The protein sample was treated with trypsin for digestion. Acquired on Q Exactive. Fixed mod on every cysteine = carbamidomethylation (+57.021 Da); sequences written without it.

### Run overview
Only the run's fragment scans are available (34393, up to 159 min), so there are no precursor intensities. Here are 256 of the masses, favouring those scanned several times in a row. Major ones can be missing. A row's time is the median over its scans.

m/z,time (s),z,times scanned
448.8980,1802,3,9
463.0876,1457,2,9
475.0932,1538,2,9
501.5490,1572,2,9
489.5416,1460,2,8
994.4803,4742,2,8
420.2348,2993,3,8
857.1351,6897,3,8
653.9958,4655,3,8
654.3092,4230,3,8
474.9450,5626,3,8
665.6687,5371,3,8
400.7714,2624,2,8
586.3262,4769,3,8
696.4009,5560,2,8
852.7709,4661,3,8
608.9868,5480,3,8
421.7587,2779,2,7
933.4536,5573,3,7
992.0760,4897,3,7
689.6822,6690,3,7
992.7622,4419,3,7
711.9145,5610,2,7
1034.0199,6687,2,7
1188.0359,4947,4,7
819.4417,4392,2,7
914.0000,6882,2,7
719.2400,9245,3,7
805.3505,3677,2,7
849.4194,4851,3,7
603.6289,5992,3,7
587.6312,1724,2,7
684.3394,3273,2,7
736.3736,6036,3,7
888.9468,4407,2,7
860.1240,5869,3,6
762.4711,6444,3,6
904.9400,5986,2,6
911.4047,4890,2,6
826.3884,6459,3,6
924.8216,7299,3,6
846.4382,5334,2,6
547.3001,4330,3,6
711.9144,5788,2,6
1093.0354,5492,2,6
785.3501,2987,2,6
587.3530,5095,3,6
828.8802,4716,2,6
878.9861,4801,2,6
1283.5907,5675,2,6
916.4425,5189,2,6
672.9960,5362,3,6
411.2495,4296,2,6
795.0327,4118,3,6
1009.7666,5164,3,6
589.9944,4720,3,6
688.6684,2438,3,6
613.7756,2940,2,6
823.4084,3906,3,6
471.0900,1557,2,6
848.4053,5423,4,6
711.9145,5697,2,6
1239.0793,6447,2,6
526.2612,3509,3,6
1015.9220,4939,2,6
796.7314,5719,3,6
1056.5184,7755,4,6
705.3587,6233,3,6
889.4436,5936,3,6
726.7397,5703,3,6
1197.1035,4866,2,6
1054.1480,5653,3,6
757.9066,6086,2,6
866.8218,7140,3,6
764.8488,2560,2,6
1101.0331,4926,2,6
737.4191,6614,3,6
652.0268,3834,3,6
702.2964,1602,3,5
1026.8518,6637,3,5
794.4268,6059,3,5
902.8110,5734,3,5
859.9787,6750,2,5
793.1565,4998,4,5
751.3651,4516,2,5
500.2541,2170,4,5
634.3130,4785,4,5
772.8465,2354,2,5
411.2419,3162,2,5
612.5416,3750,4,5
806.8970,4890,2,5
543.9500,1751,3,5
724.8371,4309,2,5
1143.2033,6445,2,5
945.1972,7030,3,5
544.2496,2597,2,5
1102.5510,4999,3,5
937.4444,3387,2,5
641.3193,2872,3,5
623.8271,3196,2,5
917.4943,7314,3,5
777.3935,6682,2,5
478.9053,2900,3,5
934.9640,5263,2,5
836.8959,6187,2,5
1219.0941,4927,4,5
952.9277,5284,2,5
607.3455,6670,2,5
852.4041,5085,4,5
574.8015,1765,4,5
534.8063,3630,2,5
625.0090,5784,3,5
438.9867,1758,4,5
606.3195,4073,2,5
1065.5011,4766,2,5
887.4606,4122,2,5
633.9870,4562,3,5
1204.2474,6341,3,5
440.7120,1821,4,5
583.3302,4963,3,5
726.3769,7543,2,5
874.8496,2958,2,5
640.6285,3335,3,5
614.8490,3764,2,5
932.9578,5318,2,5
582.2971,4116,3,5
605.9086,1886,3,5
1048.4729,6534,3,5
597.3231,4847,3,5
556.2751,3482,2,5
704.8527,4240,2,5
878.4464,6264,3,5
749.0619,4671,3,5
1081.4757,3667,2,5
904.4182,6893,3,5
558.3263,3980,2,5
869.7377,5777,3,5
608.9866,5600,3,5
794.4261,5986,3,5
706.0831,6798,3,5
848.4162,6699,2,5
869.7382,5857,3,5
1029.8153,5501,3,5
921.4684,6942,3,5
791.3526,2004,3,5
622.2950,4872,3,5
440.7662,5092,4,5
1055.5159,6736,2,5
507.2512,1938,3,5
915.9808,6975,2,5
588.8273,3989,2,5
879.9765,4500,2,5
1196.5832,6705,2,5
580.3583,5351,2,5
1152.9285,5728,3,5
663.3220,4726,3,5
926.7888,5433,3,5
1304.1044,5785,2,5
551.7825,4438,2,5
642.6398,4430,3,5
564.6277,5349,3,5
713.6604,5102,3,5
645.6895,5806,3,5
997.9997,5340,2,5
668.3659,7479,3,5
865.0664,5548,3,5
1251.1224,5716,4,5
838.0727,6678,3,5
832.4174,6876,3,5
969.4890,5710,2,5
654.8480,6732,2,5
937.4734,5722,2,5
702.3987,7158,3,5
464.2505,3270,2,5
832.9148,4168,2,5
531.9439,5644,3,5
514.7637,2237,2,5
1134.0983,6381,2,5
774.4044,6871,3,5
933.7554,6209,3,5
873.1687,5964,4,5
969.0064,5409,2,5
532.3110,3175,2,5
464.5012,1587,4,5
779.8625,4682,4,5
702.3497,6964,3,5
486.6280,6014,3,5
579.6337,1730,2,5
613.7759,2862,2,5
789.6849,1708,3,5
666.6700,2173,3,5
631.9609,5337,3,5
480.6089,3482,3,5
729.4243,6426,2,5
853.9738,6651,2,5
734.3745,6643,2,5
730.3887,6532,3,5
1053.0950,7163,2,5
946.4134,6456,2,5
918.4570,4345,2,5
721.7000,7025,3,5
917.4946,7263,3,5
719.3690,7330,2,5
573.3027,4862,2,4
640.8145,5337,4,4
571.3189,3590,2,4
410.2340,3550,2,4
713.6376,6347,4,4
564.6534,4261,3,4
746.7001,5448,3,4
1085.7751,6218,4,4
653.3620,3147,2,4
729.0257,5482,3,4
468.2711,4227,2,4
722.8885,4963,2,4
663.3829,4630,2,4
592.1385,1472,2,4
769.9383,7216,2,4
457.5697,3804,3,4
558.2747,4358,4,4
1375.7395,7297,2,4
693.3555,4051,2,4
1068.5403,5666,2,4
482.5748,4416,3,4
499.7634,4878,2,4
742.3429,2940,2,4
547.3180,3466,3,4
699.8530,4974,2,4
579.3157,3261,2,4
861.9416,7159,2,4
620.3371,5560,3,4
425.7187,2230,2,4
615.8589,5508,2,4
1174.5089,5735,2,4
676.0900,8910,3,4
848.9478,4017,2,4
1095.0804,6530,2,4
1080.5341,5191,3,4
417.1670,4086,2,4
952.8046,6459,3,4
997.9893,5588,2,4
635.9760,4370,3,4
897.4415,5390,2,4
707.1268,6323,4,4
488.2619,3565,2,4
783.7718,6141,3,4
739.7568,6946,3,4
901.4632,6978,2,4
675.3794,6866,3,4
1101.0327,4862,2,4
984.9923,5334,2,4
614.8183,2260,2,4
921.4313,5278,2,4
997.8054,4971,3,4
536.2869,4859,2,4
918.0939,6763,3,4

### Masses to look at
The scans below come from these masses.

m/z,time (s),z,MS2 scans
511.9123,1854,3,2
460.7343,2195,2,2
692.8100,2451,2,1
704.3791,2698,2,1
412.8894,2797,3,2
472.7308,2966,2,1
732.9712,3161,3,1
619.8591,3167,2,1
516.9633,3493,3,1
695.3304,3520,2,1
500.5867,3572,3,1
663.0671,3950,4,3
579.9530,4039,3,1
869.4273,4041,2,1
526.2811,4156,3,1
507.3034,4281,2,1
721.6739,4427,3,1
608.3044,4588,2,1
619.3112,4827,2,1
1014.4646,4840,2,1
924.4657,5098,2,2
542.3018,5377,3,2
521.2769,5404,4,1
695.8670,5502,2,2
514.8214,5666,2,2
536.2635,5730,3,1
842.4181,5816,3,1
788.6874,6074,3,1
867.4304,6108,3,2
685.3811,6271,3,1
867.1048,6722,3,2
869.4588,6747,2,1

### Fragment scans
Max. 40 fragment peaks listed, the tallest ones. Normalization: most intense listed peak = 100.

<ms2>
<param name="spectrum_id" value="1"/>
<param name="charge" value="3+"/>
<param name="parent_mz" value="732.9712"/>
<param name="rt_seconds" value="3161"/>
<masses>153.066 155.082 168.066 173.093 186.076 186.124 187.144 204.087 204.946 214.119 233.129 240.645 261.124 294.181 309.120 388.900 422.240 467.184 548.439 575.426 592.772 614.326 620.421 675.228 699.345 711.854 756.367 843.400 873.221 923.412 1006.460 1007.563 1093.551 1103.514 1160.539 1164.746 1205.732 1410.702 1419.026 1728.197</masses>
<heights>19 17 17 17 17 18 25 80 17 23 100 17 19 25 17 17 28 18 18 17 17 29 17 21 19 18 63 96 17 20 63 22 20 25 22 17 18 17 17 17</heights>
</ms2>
Proposed peptides:
- CPQECSSSTGPYSGYNGAFK | 90%
Fragment annotation: 294.181 y2; 422.240 y4; 675.228 b5; 699.345 y6; 756.367 y7; 843.400 y8; 1006.460 y9; 1103.514 y10; 1160.539 y11

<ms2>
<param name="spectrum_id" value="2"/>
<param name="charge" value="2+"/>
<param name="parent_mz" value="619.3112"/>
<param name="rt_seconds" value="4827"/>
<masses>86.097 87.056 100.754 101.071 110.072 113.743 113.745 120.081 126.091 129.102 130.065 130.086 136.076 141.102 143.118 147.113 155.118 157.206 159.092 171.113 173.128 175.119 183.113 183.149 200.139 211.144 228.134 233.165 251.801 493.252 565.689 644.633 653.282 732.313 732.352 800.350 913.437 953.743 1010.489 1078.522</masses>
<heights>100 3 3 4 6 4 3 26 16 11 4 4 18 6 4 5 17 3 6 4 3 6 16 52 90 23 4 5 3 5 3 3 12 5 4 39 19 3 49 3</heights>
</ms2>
Proposed peptides:
- NIPLFCGFNR | 95%
Fragment annotation: 86.097 immonium L/I; 87.056 a1; 120.081 immonium F; 175.119 y1; 183.149 internal IP-CO; 200.139 a2; 211.144 internal IP; 228.134 b2; 493.252 y4; 653.282 y5; 800.350 y6; 913.437 y7; 1010.489 y8

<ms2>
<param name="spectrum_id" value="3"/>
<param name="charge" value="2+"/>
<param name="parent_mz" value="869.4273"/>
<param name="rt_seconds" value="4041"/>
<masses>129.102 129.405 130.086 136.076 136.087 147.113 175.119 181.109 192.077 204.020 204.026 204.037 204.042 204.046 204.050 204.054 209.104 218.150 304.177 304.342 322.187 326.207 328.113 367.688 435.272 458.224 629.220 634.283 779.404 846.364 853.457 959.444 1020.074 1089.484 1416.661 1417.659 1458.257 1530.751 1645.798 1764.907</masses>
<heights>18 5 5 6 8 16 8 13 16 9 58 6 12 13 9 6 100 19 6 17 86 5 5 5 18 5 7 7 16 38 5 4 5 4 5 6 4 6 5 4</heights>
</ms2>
Proposed peptides:
- AHLLSQEIPDDWDAK | 99%
Fragment annotation: 129.102 y1-H2O; 130.086 y1-NH3; 147.113 y1; 181.109 a2; 209.104 b2; 218.150 y2; 304.177 b3-H2O; 322.187 b3; 328.113 internal PDD; 435.272 b4; 458.224 internal LSQE; 629.220 internal PDDWD; 634.283 y5; 779.404 b7; 846.364 y7; 959.444 y8; 1416.661 y12; 1417.659 y12 iso1

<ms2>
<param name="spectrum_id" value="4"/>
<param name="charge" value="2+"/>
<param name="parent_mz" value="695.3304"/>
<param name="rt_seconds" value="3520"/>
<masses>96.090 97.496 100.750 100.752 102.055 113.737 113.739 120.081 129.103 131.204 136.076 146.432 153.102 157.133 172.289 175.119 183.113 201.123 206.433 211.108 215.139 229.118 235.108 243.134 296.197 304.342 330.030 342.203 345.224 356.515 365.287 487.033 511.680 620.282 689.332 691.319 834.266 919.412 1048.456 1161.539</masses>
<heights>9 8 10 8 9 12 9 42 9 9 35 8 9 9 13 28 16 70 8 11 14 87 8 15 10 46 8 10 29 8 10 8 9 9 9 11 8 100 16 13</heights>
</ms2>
Proposed peptides:
- EVIEPMACDGLR | 99%
Fragment annotation: 102.055 a1; 175.119 y1; 201.123 a2; 211.108 b2-H2O; 215.139 internal IE-CO; 229.118 b2; 243.134 internal IE; 342.203 b3; 345.224 y3; 620.282 y5; 691.319 y6; 919.412 y8; 1048.456 y9; 1161.539 y10

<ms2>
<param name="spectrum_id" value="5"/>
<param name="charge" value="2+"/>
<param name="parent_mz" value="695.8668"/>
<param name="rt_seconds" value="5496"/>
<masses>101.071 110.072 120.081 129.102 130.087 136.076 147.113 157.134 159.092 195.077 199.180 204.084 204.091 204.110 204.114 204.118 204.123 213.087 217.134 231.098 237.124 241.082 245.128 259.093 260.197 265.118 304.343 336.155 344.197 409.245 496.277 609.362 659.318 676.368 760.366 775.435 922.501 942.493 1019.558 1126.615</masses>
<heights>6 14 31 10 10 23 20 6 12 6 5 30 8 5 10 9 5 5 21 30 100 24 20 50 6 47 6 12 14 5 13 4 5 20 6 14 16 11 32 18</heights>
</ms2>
Proposed peptides:
- TYALDFALSYVK | 99%
Fragment annotation: 120.081 immonium F; 129.102 y1-H2O; 130.087 y1-NH3; 136.076 immonium Y; 147.113 y1; 237.124 a2; 265.118 b2; 336.155 b3; 409.245 y3; 496.277 y4; 609.362 y5; 942.493 y8; 1126.615 y10

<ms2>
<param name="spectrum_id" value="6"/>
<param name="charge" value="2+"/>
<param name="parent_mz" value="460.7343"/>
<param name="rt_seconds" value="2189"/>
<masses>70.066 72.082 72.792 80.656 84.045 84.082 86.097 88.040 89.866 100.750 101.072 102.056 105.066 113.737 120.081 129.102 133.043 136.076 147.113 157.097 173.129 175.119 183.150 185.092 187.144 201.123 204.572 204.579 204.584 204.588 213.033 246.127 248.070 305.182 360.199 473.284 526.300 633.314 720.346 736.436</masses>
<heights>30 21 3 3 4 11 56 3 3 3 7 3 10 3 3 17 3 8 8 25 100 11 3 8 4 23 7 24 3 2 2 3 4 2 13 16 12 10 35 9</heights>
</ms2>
Proposed peptides:
- SLSCLANR | 99%
Fragment annotation: 86.097 immonium L/I; 133.043 immonium C(cam); 173.129 a2; 175.119 y1; 201.123 b2; 248.070 internal SC; 360.199 y3; 473.284 y4; 633.314 y5; 720.346 y6

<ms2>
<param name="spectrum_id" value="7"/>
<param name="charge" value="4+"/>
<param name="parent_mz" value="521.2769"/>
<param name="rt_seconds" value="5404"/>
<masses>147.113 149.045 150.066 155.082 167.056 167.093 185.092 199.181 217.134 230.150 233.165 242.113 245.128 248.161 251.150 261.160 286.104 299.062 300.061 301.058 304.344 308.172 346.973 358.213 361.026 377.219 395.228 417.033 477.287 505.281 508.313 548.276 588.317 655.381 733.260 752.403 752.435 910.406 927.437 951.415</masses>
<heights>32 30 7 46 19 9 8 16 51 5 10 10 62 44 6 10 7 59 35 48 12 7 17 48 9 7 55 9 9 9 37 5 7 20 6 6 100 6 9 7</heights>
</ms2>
Proposed peptides:
- GPSSEAMHLGHLIPFIFTK | 99%
Fragment annotation: 147.113 y1; 155.082 b2; 185.092 internal PS; 217.134 internal PF-CO; 230.150 y2-H2O; 233.165 internal FI-CO; 242.113 b3; 245.128 internal PF; 248.161 y2; 251.150 internal HL; 261.160 internal FI; 308.172 internal HLG; 358.213 internal IPF; 377.219 y3-H2O; 395.228 y3; 505.281 internal PFIF; 508.313 y4; 655.381 y5; 752.435 y6; 910.406 b9

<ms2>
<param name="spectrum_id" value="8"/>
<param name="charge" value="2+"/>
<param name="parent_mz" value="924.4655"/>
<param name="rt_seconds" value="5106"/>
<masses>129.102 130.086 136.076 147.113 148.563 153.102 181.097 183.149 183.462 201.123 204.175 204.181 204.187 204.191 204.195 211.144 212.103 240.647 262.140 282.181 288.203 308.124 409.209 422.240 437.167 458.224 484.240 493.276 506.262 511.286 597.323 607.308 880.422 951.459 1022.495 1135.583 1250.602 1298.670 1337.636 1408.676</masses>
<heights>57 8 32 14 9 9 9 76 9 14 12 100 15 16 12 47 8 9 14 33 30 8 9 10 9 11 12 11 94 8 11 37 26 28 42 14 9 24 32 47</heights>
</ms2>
Proposed peptides:
- AGTPIASDIAACITPFDK | 99%
Fragment annotation: 129.102 y1-H2O; 130.086 y1-NH3; 147.113 y1; 183.149 internal PI-CO; 211.144 internal PI; 212.103 b3-H2O; 262.140 y2; 282.181 internal PIA; 409.209 y3; 422.240 b5-H2O; 484.240 internal PIASD; 493.276 b6-H2O; 506.262 y4; 511.286 b6; 597.323 internal PIASDI; 607.308 y5; 880.422 y7; 951.459 y8; 1022.495 y9; 1135.583 y10; 1250.602 y11; 1337.636 y12; 1408.676 y13

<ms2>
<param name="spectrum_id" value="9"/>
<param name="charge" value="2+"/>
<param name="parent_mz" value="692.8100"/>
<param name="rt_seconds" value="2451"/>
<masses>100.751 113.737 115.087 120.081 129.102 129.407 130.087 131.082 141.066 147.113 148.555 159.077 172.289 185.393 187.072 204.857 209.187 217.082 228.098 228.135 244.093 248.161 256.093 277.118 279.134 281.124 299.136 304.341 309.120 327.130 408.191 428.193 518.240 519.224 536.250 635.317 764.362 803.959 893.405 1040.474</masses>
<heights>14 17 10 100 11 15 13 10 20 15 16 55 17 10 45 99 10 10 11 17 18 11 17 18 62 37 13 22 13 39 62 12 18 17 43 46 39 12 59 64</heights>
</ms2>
Proposed peptides:
- ADGTFEEVQCTK | 99%
Fragment annotation: 120.081 immonium F; 129.102 y1-H2O; 130.087 y1-NH3; 147.113 y1; 159.077 a2; 187.072 b2; 228.135 internal VQ; 244.093 b3; 248.161 y2; 277.118 internal FE; 327.130 b4-H2O; 408.191 y3; 518.240 y4-H2O; 519.224 y4-NH3; 536.250 y4; 635.317 y5; 764.362 y6; 893.405 y7; 1040.474 y8

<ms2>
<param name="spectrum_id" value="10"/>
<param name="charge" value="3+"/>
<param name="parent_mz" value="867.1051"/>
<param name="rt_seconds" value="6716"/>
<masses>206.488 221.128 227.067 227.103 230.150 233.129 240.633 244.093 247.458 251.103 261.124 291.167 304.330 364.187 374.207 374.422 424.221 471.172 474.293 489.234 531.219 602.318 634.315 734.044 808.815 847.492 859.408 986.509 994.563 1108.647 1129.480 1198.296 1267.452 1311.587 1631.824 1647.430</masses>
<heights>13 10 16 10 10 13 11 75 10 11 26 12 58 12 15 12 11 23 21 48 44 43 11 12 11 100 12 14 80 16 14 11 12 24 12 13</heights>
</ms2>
Proposed peptides:
- DQWTKPEEDISYLFPYIDLVK | 90%
Fragment annotation: 227.067 b2-NH3; 227.103 internal PE; 230.150 internal TK; 233.129 internal PY-CO; 244.093 b2; 251.103 internal SY; 261.124 internal PY; 364.187 internal ISY; 374.207 internal PYI; 424.221 internal YLF; 471.172 internal PEED; 474.293 y4; 489.234 internal PYID; 531.219 b4; 602.318 internal PYIDL; 847.492 y7; 994.563 y8; 1129.480 b9; 1311.587 b11-H2O

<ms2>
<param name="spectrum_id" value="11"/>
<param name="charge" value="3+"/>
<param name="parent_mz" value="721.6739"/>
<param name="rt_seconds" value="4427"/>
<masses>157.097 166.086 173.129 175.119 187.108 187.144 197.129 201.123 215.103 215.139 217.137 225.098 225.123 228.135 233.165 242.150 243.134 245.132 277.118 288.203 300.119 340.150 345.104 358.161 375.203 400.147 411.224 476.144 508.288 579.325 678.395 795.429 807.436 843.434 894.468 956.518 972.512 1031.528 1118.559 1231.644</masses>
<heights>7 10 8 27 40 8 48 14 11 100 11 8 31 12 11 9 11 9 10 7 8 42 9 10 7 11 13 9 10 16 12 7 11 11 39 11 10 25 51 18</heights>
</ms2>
Proposed peptides:
- EIDVDGDGMISHSEVAGYLR | 99%
Fragment annotation: 173.129 internal IS-CO; 175.119 y1; 187.108 internal DV-CO; 201.123 internal IS; 215.103 internal DV; 215.139 a2; 217.137 internal MI-CO; 225.098 internal SH; 225.123 b2-H2O; 228.135 internal VAG; 243.134 b2; 245.132 internal MI; 288.203 y2; 340.150 b3-H2O; 345.104 internal DGDG; 358.161 b3; 508.288 y4; 579.325 y5; 678.395 y6; 807.436 y7; 894.468 y8; 1031.528 y9; 1118.559 y10; 1231.644 y11

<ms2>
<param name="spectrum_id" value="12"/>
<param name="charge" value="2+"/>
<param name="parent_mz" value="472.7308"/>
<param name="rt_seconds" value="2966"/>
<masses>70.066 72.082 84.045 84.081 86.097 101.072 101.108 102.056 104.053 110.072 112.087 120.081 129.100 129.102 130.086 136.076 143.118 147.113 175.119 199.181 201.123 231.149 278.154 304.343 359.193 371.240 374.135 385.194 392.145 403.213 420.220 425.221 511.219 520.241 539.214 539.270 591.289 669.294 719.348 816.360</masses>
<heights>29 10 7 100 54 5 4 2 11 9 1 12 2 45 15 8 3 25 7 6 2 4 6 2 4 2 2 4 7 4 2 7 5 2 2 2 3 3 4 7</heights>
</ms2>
Proposed peptides:
- KFEDFMK | 99%
Fragment annotation: 84.045 immonium E-H2O; 84.081 immonium K-NH3; 101.108 a1; 102.056 immonium E; 104.053 immonium M; 120.081 immonium F; 129.102 y1-H2O; 130.086 y1-NH3; 147.113 y1; 278.154 y2; 374.135 internal FED-H2O; 392.145 internal FED; 425.221 y3; 520.241 b4; 539.214 internal FEDF; 669.294 y5; 816.360 y6

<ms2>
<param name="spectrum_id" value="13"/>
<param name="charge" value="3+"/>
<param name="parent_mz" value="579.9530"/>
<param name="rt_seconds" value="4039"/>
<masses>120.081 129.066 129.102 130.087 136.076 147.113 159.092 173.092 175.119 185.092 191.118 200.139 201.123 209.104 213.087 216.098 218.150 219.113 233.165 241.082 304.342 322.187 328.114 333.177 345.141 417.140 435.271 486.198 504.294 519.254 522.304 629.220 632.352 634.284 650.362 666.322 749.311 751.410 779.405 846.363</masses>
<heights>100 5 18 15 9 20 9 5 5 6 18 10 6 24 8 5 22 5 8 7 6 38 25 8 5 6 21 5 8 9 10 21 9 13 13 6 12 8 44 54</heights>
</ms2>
The same neutral mass as scan 3, at another charge and at about the same time. The peaks in common include scan 3's b2, b3, b4, b7, y1, y2, y5 and y7.
Proposed peptides:
- AHLLSQEIPDDWDAK | 99%
Fragment annotation: 129.102 y1-H2O; 130.087 y1-NH3; 147.113 y1; 159.092 immonium W; 185.092 internal PD-CO; 200.139 y2-H2O; 201.123 y2-NH3; 209.104 b2; 213.087 internal PD; 216.098 internal SQ; 218.150 y2; 322.187 b3; 328.114 internal PDD; 333.177 y3; 345.141 internal SQE; 417.140 internal DDW; 435.271 b4; 504.294 b5-H2O; 519.254 y4; 522.304 b5; 629.220 internal PDDWD; 632.352 b6-H2O; 634.284 y5; 650.362 b6; 749.311 y6; 751.410 a7; 779.405 b7; 846.363 y7

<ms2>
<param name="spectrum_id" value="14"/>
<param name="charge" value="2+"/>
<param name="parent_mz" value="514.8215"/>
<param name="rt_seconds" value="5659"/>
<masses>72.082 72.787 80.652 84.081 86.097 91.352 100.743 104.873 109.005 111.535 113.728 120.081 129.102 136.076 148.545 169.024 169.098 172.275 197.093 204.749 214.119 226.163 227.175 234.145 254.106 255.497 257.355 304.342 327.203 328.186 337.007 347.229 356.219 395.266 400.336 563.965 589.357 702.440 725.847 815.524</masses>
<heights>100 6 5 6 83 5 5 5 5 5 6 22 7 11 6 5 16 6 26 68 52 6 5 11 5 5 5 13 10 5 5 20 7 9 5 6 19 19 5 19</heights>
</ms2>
Proposed peptides:
- VNLLELLSK | 99%
Fragment annotation: 72.082 immonium V; 84.081 immonium K-NH3; 86.097 immonium L/I; 129.102 y1-H2O; 197.093 b2-NH3; 214.119 b2; 227.175 internal LL; 234.145 y2; 327.203 b3; 347.229 y3; 356.219 internal LLE; 589.357 y5; 702.440 y6; 815.524 y7

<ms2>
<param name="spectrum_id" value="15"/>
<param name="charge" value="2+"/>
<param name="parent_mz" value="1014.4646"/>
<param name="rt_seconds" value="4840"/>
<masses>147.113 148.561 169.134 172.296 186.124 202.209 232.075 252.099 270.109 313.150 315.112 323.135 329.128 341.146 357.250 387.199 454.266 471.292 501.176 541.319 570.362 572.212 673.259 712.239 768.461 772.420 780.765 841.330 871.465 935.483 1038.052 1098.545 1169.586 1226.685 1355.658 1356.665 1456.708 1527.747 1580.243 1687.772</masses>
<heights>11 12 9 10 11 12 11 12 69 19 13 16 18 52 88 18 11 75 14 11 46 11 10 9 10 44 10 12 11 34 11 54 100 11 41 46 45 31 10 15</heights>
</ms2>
Proposed peptides:
- DGPACATWAYYSDVNPIK | 99%
Fragment annotation: 147.113 y1; 232.075 internal AC; 252.099 b3-H2O; 270.109 b3; 313.150 a4; 323.135 b4-H2O; 329.128 internal PAC; 341.146 b4; 357.250 y3; 454.266 y4-NH3; 471.292 y4; 501.176 b5; 570.362 y5; 572.212 b6; 673.259 b7; 772.420 y7; 841.330 b8-H2O; 935.483 y8; 1098.545 y9; 1169.586 y10; 1355.658 y11; 1356.665 y11 iso1; 1456.708 y12; 1527.747 y13; 1687.772 y14

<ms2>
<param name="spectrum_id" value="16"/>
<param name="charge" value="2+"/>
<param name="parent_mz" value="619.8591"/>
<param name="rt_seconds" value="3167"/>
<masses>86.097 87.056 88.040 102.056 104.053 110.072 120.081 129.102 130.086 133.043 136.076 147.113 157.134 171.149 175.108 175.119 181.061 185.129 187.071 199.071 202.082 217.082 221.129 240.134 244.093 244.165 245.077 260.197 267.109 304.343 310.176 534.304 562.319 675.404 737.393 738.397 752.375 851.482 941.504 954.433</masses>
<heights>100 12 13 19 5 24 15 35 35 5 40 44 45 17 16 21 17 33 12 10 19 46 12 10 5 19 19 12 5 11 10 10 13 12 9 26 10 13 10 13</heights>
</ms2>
Proposed peptides:
- AIIEHLSSQLK | 99%
Fragment annotation: 86.097 immonium L/I; 102.056 immonium E; 110.072 immonium H; 129.102 y1-H2O; 130.086 y1-NH3; 147.113 y1; 157.134 a2; 185.129 b2; 260.197 y2; 267.109 internal EH; 562.319 y5; 675.404 y6; 941.504 y8

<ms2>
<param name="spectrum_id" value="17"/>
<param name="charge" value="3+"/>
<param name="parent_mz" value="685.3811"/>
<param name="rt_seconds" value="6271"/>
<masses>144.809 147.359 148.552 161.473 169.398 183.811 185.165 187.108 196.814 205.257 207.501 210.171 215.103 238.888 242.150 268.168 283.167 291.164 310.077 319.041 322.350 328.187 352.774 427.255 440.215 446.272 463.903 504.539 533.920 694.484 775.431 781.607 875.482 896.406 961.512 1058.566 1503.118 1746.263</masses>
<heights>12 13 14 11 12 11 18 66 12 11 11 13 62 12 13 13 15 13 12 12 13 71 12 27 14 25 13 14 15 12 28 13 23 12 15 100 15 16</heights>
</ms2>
Proposed peptides:
- DVLVLGATNIPWTLDSAIR | 90%
Fragment annotation: 187.108 a2; 215.103 b2; 242.150 internal LGA; 328.187 b3; 427.255 b4; 446.272 y4; 775.431 y7; 961.512 y8; 1058.566 y9

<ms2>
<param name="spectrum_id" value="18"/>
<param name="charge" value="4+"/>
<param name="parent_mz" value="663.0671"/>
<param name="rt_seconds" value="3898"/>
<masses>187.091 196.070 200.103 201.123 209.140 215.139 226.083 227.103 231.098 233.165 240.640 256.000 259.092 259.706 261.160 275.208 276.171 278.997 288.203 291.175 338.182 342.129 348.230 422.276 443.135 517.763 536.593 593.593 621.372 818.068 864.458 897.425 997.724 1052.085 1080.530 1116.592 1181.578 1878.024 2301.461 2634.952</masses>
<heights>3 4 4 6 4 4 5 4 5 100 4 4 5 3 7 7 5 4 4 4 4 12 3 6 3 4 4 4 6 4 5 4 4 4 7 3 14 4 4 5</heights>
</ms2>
Proposed peptides:
- FIEETVHGMVGHMTSENEAQFKK | 90%
Fragment annotation: 200.103 internal AQ; 201.123 internal TV; 231.098 internal ET; 233.165 a2; 259.092 internal EE; 261.160 b2; 275.208 y2; 276.171 internal FK; 338.182 internal TVH; 422.276 y3; 621.372 y5; 864.458 y7; 897.425 y16(2+); 1080.530 y9; 1181.578 y10

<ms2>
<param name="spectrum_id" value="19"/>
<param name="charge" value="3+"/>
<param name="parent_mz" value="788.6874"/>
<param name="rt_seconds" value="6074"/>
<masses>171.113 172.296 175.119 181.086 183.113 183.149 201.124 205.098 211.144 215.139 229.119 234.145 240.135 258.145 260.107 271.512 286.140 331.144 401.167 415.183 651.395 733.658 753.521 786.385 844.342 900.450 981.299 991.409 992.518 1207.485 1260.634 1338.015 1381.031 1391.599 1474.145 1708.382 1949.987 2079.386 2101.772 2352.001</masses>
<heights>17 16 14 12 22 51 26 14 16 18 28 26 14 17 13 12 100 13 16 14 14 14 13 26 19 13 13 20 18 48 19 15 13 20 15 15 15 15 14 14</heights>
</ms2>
Proposed peptides:
- LDGLEWMQALTDFHQDDDSK | 90%
Fragment annotation: 201.124 a2; 229.119 b2; 234.145 y2; 258.145 a3; 286.140 b3; 331.144 internal MQA; 415.183 internal DGLE; 844.342 y7; 991.409 y8; 1207.485 y10; 1391.599 y12

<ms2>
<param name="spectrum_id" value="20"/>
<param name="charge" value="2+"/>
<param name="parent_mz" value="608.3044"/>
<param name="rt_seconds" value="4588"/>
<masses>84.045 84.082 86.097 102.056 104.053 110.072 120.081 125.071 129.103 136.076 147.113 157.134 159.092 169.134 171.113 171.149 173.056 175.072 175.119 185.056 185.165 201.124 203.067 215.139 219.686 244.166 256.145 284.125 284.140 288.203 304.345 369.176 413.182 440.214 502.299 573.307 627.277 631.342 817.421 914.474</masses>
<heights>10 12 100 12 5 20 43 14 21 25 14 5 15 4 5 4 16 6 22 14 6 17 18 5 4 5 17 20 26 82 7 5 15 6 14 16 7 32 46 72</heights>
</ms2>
Proposed peptides:
- DSVPWEVDLR | 99%
Fragment annotation: 84.045 immonium E-H2O; 86.097 immonium L/I; 102.056 immonium E; 159.092 immonium W; 175.072 a2; 175.119 y1; 185.056 b2-H2O; 203.067 b2; 256.145 internal PW-CO; 284.125 b3-H2O; 284.140 internal PW; 288.203 y2; 413.182 internal PWE; 502.299 y4; 627.277 internal PWEVD; 631.342 y5; 817.421 y6; 914.474 y7

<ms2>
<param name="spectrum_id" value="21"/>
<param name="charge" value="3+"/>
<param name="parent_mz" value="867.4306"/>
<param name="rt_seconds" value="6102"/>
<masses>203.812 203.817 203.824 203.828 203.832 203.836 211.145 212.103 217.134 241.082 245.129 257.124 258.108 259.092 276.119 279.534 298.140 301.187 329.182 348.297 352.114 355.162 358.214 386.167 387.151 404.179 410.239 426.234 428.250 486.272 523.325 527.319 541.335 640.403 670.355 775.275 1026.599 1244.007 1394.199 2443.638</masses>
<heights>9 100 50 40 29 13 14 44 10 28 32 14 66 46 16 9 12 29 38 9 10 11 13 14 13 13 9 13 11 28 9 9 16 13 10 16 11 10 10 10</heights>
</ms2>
Proposed peptides:
- GTAVVLVCPAEGMEPITNPFLQQE | 90%
Fragment annotation: 212.103 b3-H2O; 258.108 y2-H2O; 259.092 y2-NH3; 276.119 y2; 298.140 internal PAE; 301.187 a4; 329.182 b4; 355.162 internal PAEG; 358.214 internal PFL; 386.167 y3-H2O; 387.151 y3-NH3; 404.179 y3; 410.239 b5-H2O; 426.234 internal PITN; 428.250 b5; 486.272 internal PFLQ; 523.325 b6-H2O; 541.335 b6; 640.403 b7; 670.355 internal PITNPF

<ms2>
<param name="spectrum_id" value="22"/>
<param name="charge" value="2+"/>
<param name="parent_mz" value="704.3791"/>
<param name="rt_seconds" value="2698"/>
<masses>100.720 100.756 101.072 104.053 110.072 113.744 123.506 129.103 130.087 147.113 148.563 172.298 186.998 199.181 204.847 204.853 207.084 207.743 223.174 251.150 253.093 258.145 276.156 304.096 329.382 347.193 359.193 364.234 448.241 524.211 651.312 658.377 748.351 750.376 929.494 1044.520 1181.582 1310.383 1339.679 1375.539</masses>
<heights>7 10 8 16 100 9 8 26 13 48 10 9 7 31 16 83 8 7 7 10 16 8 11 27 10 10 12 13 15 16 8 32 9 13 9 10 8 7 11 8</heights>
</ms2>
Proposed peptides:
- ILHDDGVPITAEK | 99%
Fragment annotation: 110.072 immonium H; 129.103 y1-H2O; 130.087 y1-NH3; 147.113 y1; 199.181 a2; 251.150 internal LH; 253.093 internal HD; 258.145 y2-H2O; 276.156 y2; 347.193 y3; 364.234 b3; 448.241 y4; 651.312 b6; 658.377 y6; 750.376 b7; 929.494 y9; 1044.520 y10; 1181.582 y11

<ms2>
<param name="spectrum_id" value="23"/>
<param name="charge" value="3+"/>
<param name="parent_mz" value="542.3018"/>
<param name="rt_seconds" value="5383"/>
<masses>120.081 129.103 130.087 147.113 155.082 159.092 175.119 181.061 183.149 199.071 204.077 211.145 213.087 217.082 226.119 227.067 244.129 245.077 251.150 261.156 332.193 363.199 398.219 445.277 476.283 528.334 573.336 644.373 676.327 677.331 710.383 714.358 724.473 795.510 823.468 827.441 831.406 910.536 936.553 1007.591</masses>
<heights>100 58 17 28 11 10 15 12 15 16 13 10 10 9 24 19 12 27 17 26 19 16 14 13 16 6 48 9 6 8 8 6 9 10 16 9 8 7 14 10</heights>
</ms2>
Proposed peptides:
- EDLPDIRDLLLANK | 90%
Fragment annotation: 129.103 y1-H2O; 130.087 y1-NH3; 147.113 y1; 217.082 a2; 227.067 b2-H2O; 244.129 y2-NH3; 245.077 b2; 261.156 y2; 332.193 y3; 445.277 y4; 528.334 y9(2+); 710.383 internal PDIRDL

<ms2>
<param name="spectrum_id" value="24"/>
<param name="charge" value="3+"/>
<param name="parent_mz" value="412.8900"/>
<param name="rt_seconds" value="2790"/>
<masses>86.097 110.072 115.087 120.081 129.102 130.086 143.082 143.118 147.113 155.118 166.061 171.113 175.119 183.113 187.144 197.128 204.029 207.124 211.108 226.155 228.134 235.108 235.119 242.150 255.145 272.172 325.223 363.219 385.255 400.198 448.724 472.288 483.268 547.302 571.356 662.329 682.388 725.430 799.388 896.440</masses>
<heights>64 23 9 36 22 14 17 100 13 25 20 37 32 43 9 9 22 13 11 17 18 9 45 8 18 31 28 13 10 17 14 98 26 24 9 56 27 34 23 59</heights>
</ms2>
Proposed peptides:
- VAAVPHDLQMR | 99%
Fragment annotation: 86.097 immonium L/I; 110.072 immonium H; 115.087 internal AA-CO; 143.082 internal AA; 143.118 a2; 171.113 b2; 175.119 y1; 197.128 internal VP; 207.124 internal PH-CO; 235.119 internal PH; 242.150 b3; 400.198 y6(2+); 448.724 y7(2+); 547.302 y4; 662.329 y5; 799.388 y6; 896.440 y7

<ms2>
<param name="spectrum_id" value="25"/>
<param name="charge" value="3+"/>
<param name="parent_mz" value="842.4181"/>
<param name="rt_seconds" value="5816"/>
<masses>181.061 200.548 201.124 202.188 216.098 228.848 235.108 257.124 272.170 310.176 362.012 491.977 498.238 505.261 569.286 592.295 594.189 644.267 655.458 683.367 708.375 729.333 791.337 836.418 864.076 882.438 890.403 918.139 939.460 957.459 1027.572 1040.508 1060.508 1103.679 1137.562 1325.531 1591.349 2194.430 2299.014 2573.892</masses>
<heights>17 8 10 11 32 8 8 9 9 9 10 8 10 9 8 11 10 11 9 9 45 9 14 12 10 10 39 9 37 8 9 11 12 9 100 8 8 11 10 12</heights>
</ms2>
Proposed peptides:
- SQPGPDNYFVLGLPTGSSPLGMYK | 90%
Fragment annotation: 216.098 b2; 310.176 y2; 498.238 y4; 569.286 y11(2+); 644.267 internal PGPDNY; 708.375 y6; 836.418 p-H2O(3+); 882.438 y8; 939.460 y9; 1040.508 y10; 1137.562 y11

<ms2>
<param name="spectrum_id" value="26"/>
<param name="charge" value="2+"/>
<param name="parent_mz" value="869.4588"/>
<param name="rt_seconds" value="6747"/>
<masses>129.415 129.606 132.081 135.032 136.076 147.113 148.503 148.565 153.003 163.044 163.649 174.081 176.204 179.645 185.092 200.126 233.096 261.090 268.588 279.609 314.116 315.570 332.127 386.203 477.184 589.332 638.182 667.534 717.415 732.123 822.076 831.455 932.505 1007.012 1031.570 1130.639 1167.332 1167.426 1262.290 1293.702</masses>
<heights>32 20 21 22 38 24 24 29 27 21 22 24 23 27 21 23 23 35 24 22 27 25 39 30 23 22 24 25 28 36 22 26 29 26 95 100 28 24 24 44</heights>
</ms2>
Proposed peptides:
- EMALYVVTNAVESALK | 99%
Fragment annotation: 136.076 immonium Y; 147.113 y1; 233.096 a2; 261.090 b2; 314.116 b3-H2O; 332.127 b3; 386.203 internal VTNA; 717.415 y7; 831.455 y8; 932.505 y9; 1031.570 y10; 1130.639 y11; 1293.702 y12

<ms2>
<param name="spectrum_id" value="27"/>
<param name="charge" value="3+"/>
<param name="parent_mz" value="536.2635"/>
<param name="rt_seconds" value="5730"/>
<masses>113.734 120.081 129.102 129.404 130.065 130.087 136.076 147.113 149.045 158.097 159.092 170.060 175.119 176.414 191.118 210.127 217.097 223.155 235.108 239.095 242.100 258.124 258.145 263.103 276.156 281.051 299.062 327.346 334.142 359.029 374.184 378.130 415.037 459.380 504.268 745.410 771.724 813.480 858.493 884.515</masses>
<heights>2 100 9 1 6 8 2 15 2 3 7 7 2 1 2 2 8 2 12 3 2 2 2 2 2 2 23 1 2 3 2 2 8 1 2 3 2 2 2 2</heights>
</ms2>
Proposed peptides:
- FDDFSHLLQDLEK | 99%
Fragment annotation: 120.081 immonium F; 129.102 y1-H2O; 130.087 y1-NH3; 147.113 y1; 235.108 a2; 258.145 y2-H2O; 263.103 b2; 276.156 y2; 378.130 b3; 504.268 y4; 745.410 y6; 858.493 y7

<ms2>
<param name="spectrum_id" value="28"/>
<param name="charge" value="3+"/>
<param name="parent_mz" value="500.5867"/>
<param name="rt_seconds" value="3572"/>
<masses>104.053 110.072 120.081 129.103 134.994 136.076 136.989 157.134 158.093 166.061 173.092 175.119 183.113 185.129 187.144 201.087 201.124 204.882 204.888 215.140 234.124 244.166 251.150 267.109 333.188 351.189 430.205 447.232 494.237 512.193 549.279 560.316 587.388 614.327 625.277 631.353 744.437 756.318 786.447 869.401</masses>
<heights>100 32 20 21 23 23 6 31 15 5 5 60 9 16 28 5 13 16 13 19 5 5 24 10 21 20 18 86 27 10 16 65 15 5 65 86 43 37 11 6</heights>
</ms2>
Proposed peptides:
- IHENMMLALNSAR | 99%
Fragment annotation: 104.053 immonium M; 110.072 immonium H; 157.134 internal LA-CO; 158.093 y1-NH3; 175.119 y1; 185.129 internal LA; 251.150 b2; 267.109 internal HE; 333.188 y3; 430.205 y4-NH3; 447.232 y4; 494.237 b4; 512.193 internal HENM; 560.316 y5; 614.327 y6-NH3; 625.277 b5; 631.353 y6; 744.437 y7; 756.318 b6; 869.401 b7

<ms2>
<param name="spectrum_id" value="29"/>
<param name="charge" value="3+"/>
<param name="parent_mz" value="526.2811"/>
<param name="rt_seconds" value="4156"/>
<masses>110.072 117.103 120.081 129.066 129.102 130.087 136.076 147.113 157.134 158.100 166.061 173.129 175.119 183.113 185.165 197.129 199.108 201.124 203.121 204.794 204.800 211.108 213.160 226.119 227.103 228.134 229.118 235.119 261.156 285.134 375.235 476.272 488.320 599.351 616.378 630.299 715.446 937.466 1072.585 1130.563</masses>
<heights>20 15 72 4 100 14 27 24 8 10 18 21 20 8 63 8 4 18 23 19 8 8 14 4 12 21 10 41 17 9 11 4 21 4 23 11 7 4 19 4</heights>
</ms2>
Proposed peptides:
- LVPHFNGGYFAINK | 90%
Fragment annotation: 110.072 immonium H; 120.081 immonium F; 129.102 y1-H2O; 130.087 y1-NH3; 136.076 immonium Y; 147.113 y1; 185.165 a2; 213.160 b2; 261.156 y2; 1130.563 y10

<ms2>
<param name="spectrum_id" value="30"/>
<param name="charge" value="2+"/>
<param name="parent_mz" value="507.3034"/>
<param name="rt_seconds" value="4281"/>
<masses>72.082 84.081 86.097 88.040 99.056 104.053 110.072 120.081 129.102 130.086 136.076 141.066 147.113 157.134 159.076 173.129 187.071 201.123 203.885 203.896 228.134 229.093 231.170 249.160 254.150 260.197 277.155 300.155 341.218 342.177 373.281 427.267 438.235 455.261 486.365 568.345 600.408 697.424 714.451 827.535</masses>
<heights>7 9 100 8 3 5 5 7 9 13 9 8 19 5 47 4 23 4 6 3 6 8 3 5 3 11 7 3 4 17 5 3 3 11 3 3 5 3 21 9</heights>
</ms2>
Proposed peptides:
- DALNNLLIK | 99%
Fragment annotation: 84.081 immonium K-NH3; 86.097 immonium L/I; 88.040 a1; 129.102 y1-H2O; 130.086 y1-NH3; 147.113 y1; 159.076 a2; 187.071 b2; 228.134 internal LN; 229.093 internal NN; 260.197 y2; 300.155 b3; 341.218 internal NLL; 342.177 internal LNN; 373.281 y3; 455.261 internal LNNL; 486.365 y4; 600.408 y5; 697.424 y6-NH3; 714.451 y6; 827.535 y7

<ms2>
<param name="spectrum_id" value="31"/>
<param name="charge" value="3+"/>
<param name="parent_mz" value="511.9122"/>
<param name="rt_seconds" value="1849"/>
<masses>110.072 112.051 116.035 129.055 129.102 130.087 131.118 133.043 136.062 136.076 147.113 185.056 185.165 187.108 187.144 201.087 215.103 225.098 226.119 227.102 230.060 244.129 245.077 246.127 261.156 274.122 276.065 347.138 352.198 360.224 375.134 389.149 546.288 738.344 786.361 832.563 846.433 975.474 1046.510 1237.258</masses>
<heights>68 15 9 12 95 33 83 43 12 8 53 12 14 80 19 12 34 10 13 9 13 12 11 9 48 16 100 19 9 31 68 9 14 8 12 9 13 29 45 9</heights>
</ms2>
Proposed peptides:
- ICDVAEGDKADVNK | 99%
Fragment annotation: 129.102 y1-H2O; 130.087 y1-NH3; 133.043 immonium C(cam); 147.113 y1; 244.129 y2-NH3; 246.127 a2; 261.156 y2; 274.122 b2; 360.224 y3; 375.134 internal CDV; 389.149 b3; 546.288 y5; 846.433 y8; 975.474 y9; 1046.510 y10

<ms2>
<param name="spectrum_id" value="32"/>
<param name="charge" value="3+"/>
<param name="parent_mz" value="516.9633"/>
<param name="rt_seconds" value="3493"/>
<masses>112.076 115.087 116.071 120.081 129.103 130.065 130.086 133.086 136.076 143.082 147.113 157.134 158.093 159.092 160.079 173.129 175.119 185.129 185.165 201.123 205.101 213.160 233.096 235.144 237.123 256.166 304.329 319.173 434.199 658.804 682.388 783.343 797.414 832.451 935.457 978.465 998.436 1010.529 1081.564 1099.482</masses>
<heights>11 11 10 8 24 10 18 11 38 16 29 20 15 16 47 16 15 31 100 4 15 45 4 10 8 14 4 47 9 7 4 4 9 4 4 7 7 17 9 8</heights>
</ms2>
Proposed peptides:
- IVLAAAGGVDHDALVK | 90%
Fragment annotation: 129.103 y1-H2O; 130.086 y1-NH3; 147.113 y1; 185.165 a2; 213.160 b2; 256.166 internal LAA; 682.388 y6; 797.414 y7; 1010.529 y10; 1081.564 y11

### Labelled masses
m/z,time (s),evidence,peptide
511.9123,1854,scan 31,ICDVAEGDKADVNK
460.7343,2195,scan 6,SLSCLANR
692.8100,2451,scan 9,ADGTFEEVQCTK
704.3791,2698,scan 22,ILHDDGVPITAEK
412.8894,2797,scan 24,VAAVPHDLQMR
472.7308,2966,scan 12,KFEDFMK
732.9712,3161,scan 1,CPQECSSSTGPYSGYNGAFK
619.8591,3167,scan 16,AIIEHLSSQLK
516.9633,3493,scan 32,IVLAAAGGVDHDALVK
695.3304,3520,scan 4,EVIEPMACDGLR
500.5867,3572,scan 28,IHENMMLALNSAR
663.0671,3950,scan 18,FIEETVHGMVGHMTSENEAQFKK
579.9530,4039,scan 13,AHLLSQEIPDDWDAK
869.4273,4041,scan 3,AHLLSQEIPDDWDAK
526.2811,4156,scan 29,LVPHFNGGYFAINK
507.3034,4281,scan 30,DALNNLLIK
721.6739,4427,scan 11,EIDVDGDGMISHSEVAGYLR
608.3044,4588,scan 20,DSVPWEVDLR
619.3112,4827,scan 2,NIPLFCGFNR
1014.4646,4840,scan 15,DGPACATWAYYSDVNPIK
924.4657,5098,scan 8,AGTPIASDIAACITPFDK
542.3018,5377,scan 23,EDLPDIRDLLLANK
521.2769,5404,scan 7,GPSSEAMHLGHLIPFIFTK
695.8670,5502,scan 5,TYALDFALSYVK
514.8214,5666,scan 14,VNLLELLSK
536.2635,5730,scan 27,FDDFSHLLQDLEK
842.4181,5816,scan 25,SQPGPDNYFVLGLPTGSSPLGMYK
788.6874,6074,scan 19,LDGLEWMQALTDFHQDDDSK
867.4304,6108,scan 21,GTAVVLVCPAEGMEPITNPFLQQE
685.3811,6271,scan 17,DVLVLGATNIPWTLDSAIR
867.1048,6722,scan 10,DQWTKPEEDISYLFPYIDLVK
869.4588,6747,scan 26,EMALYVVTNAVESALK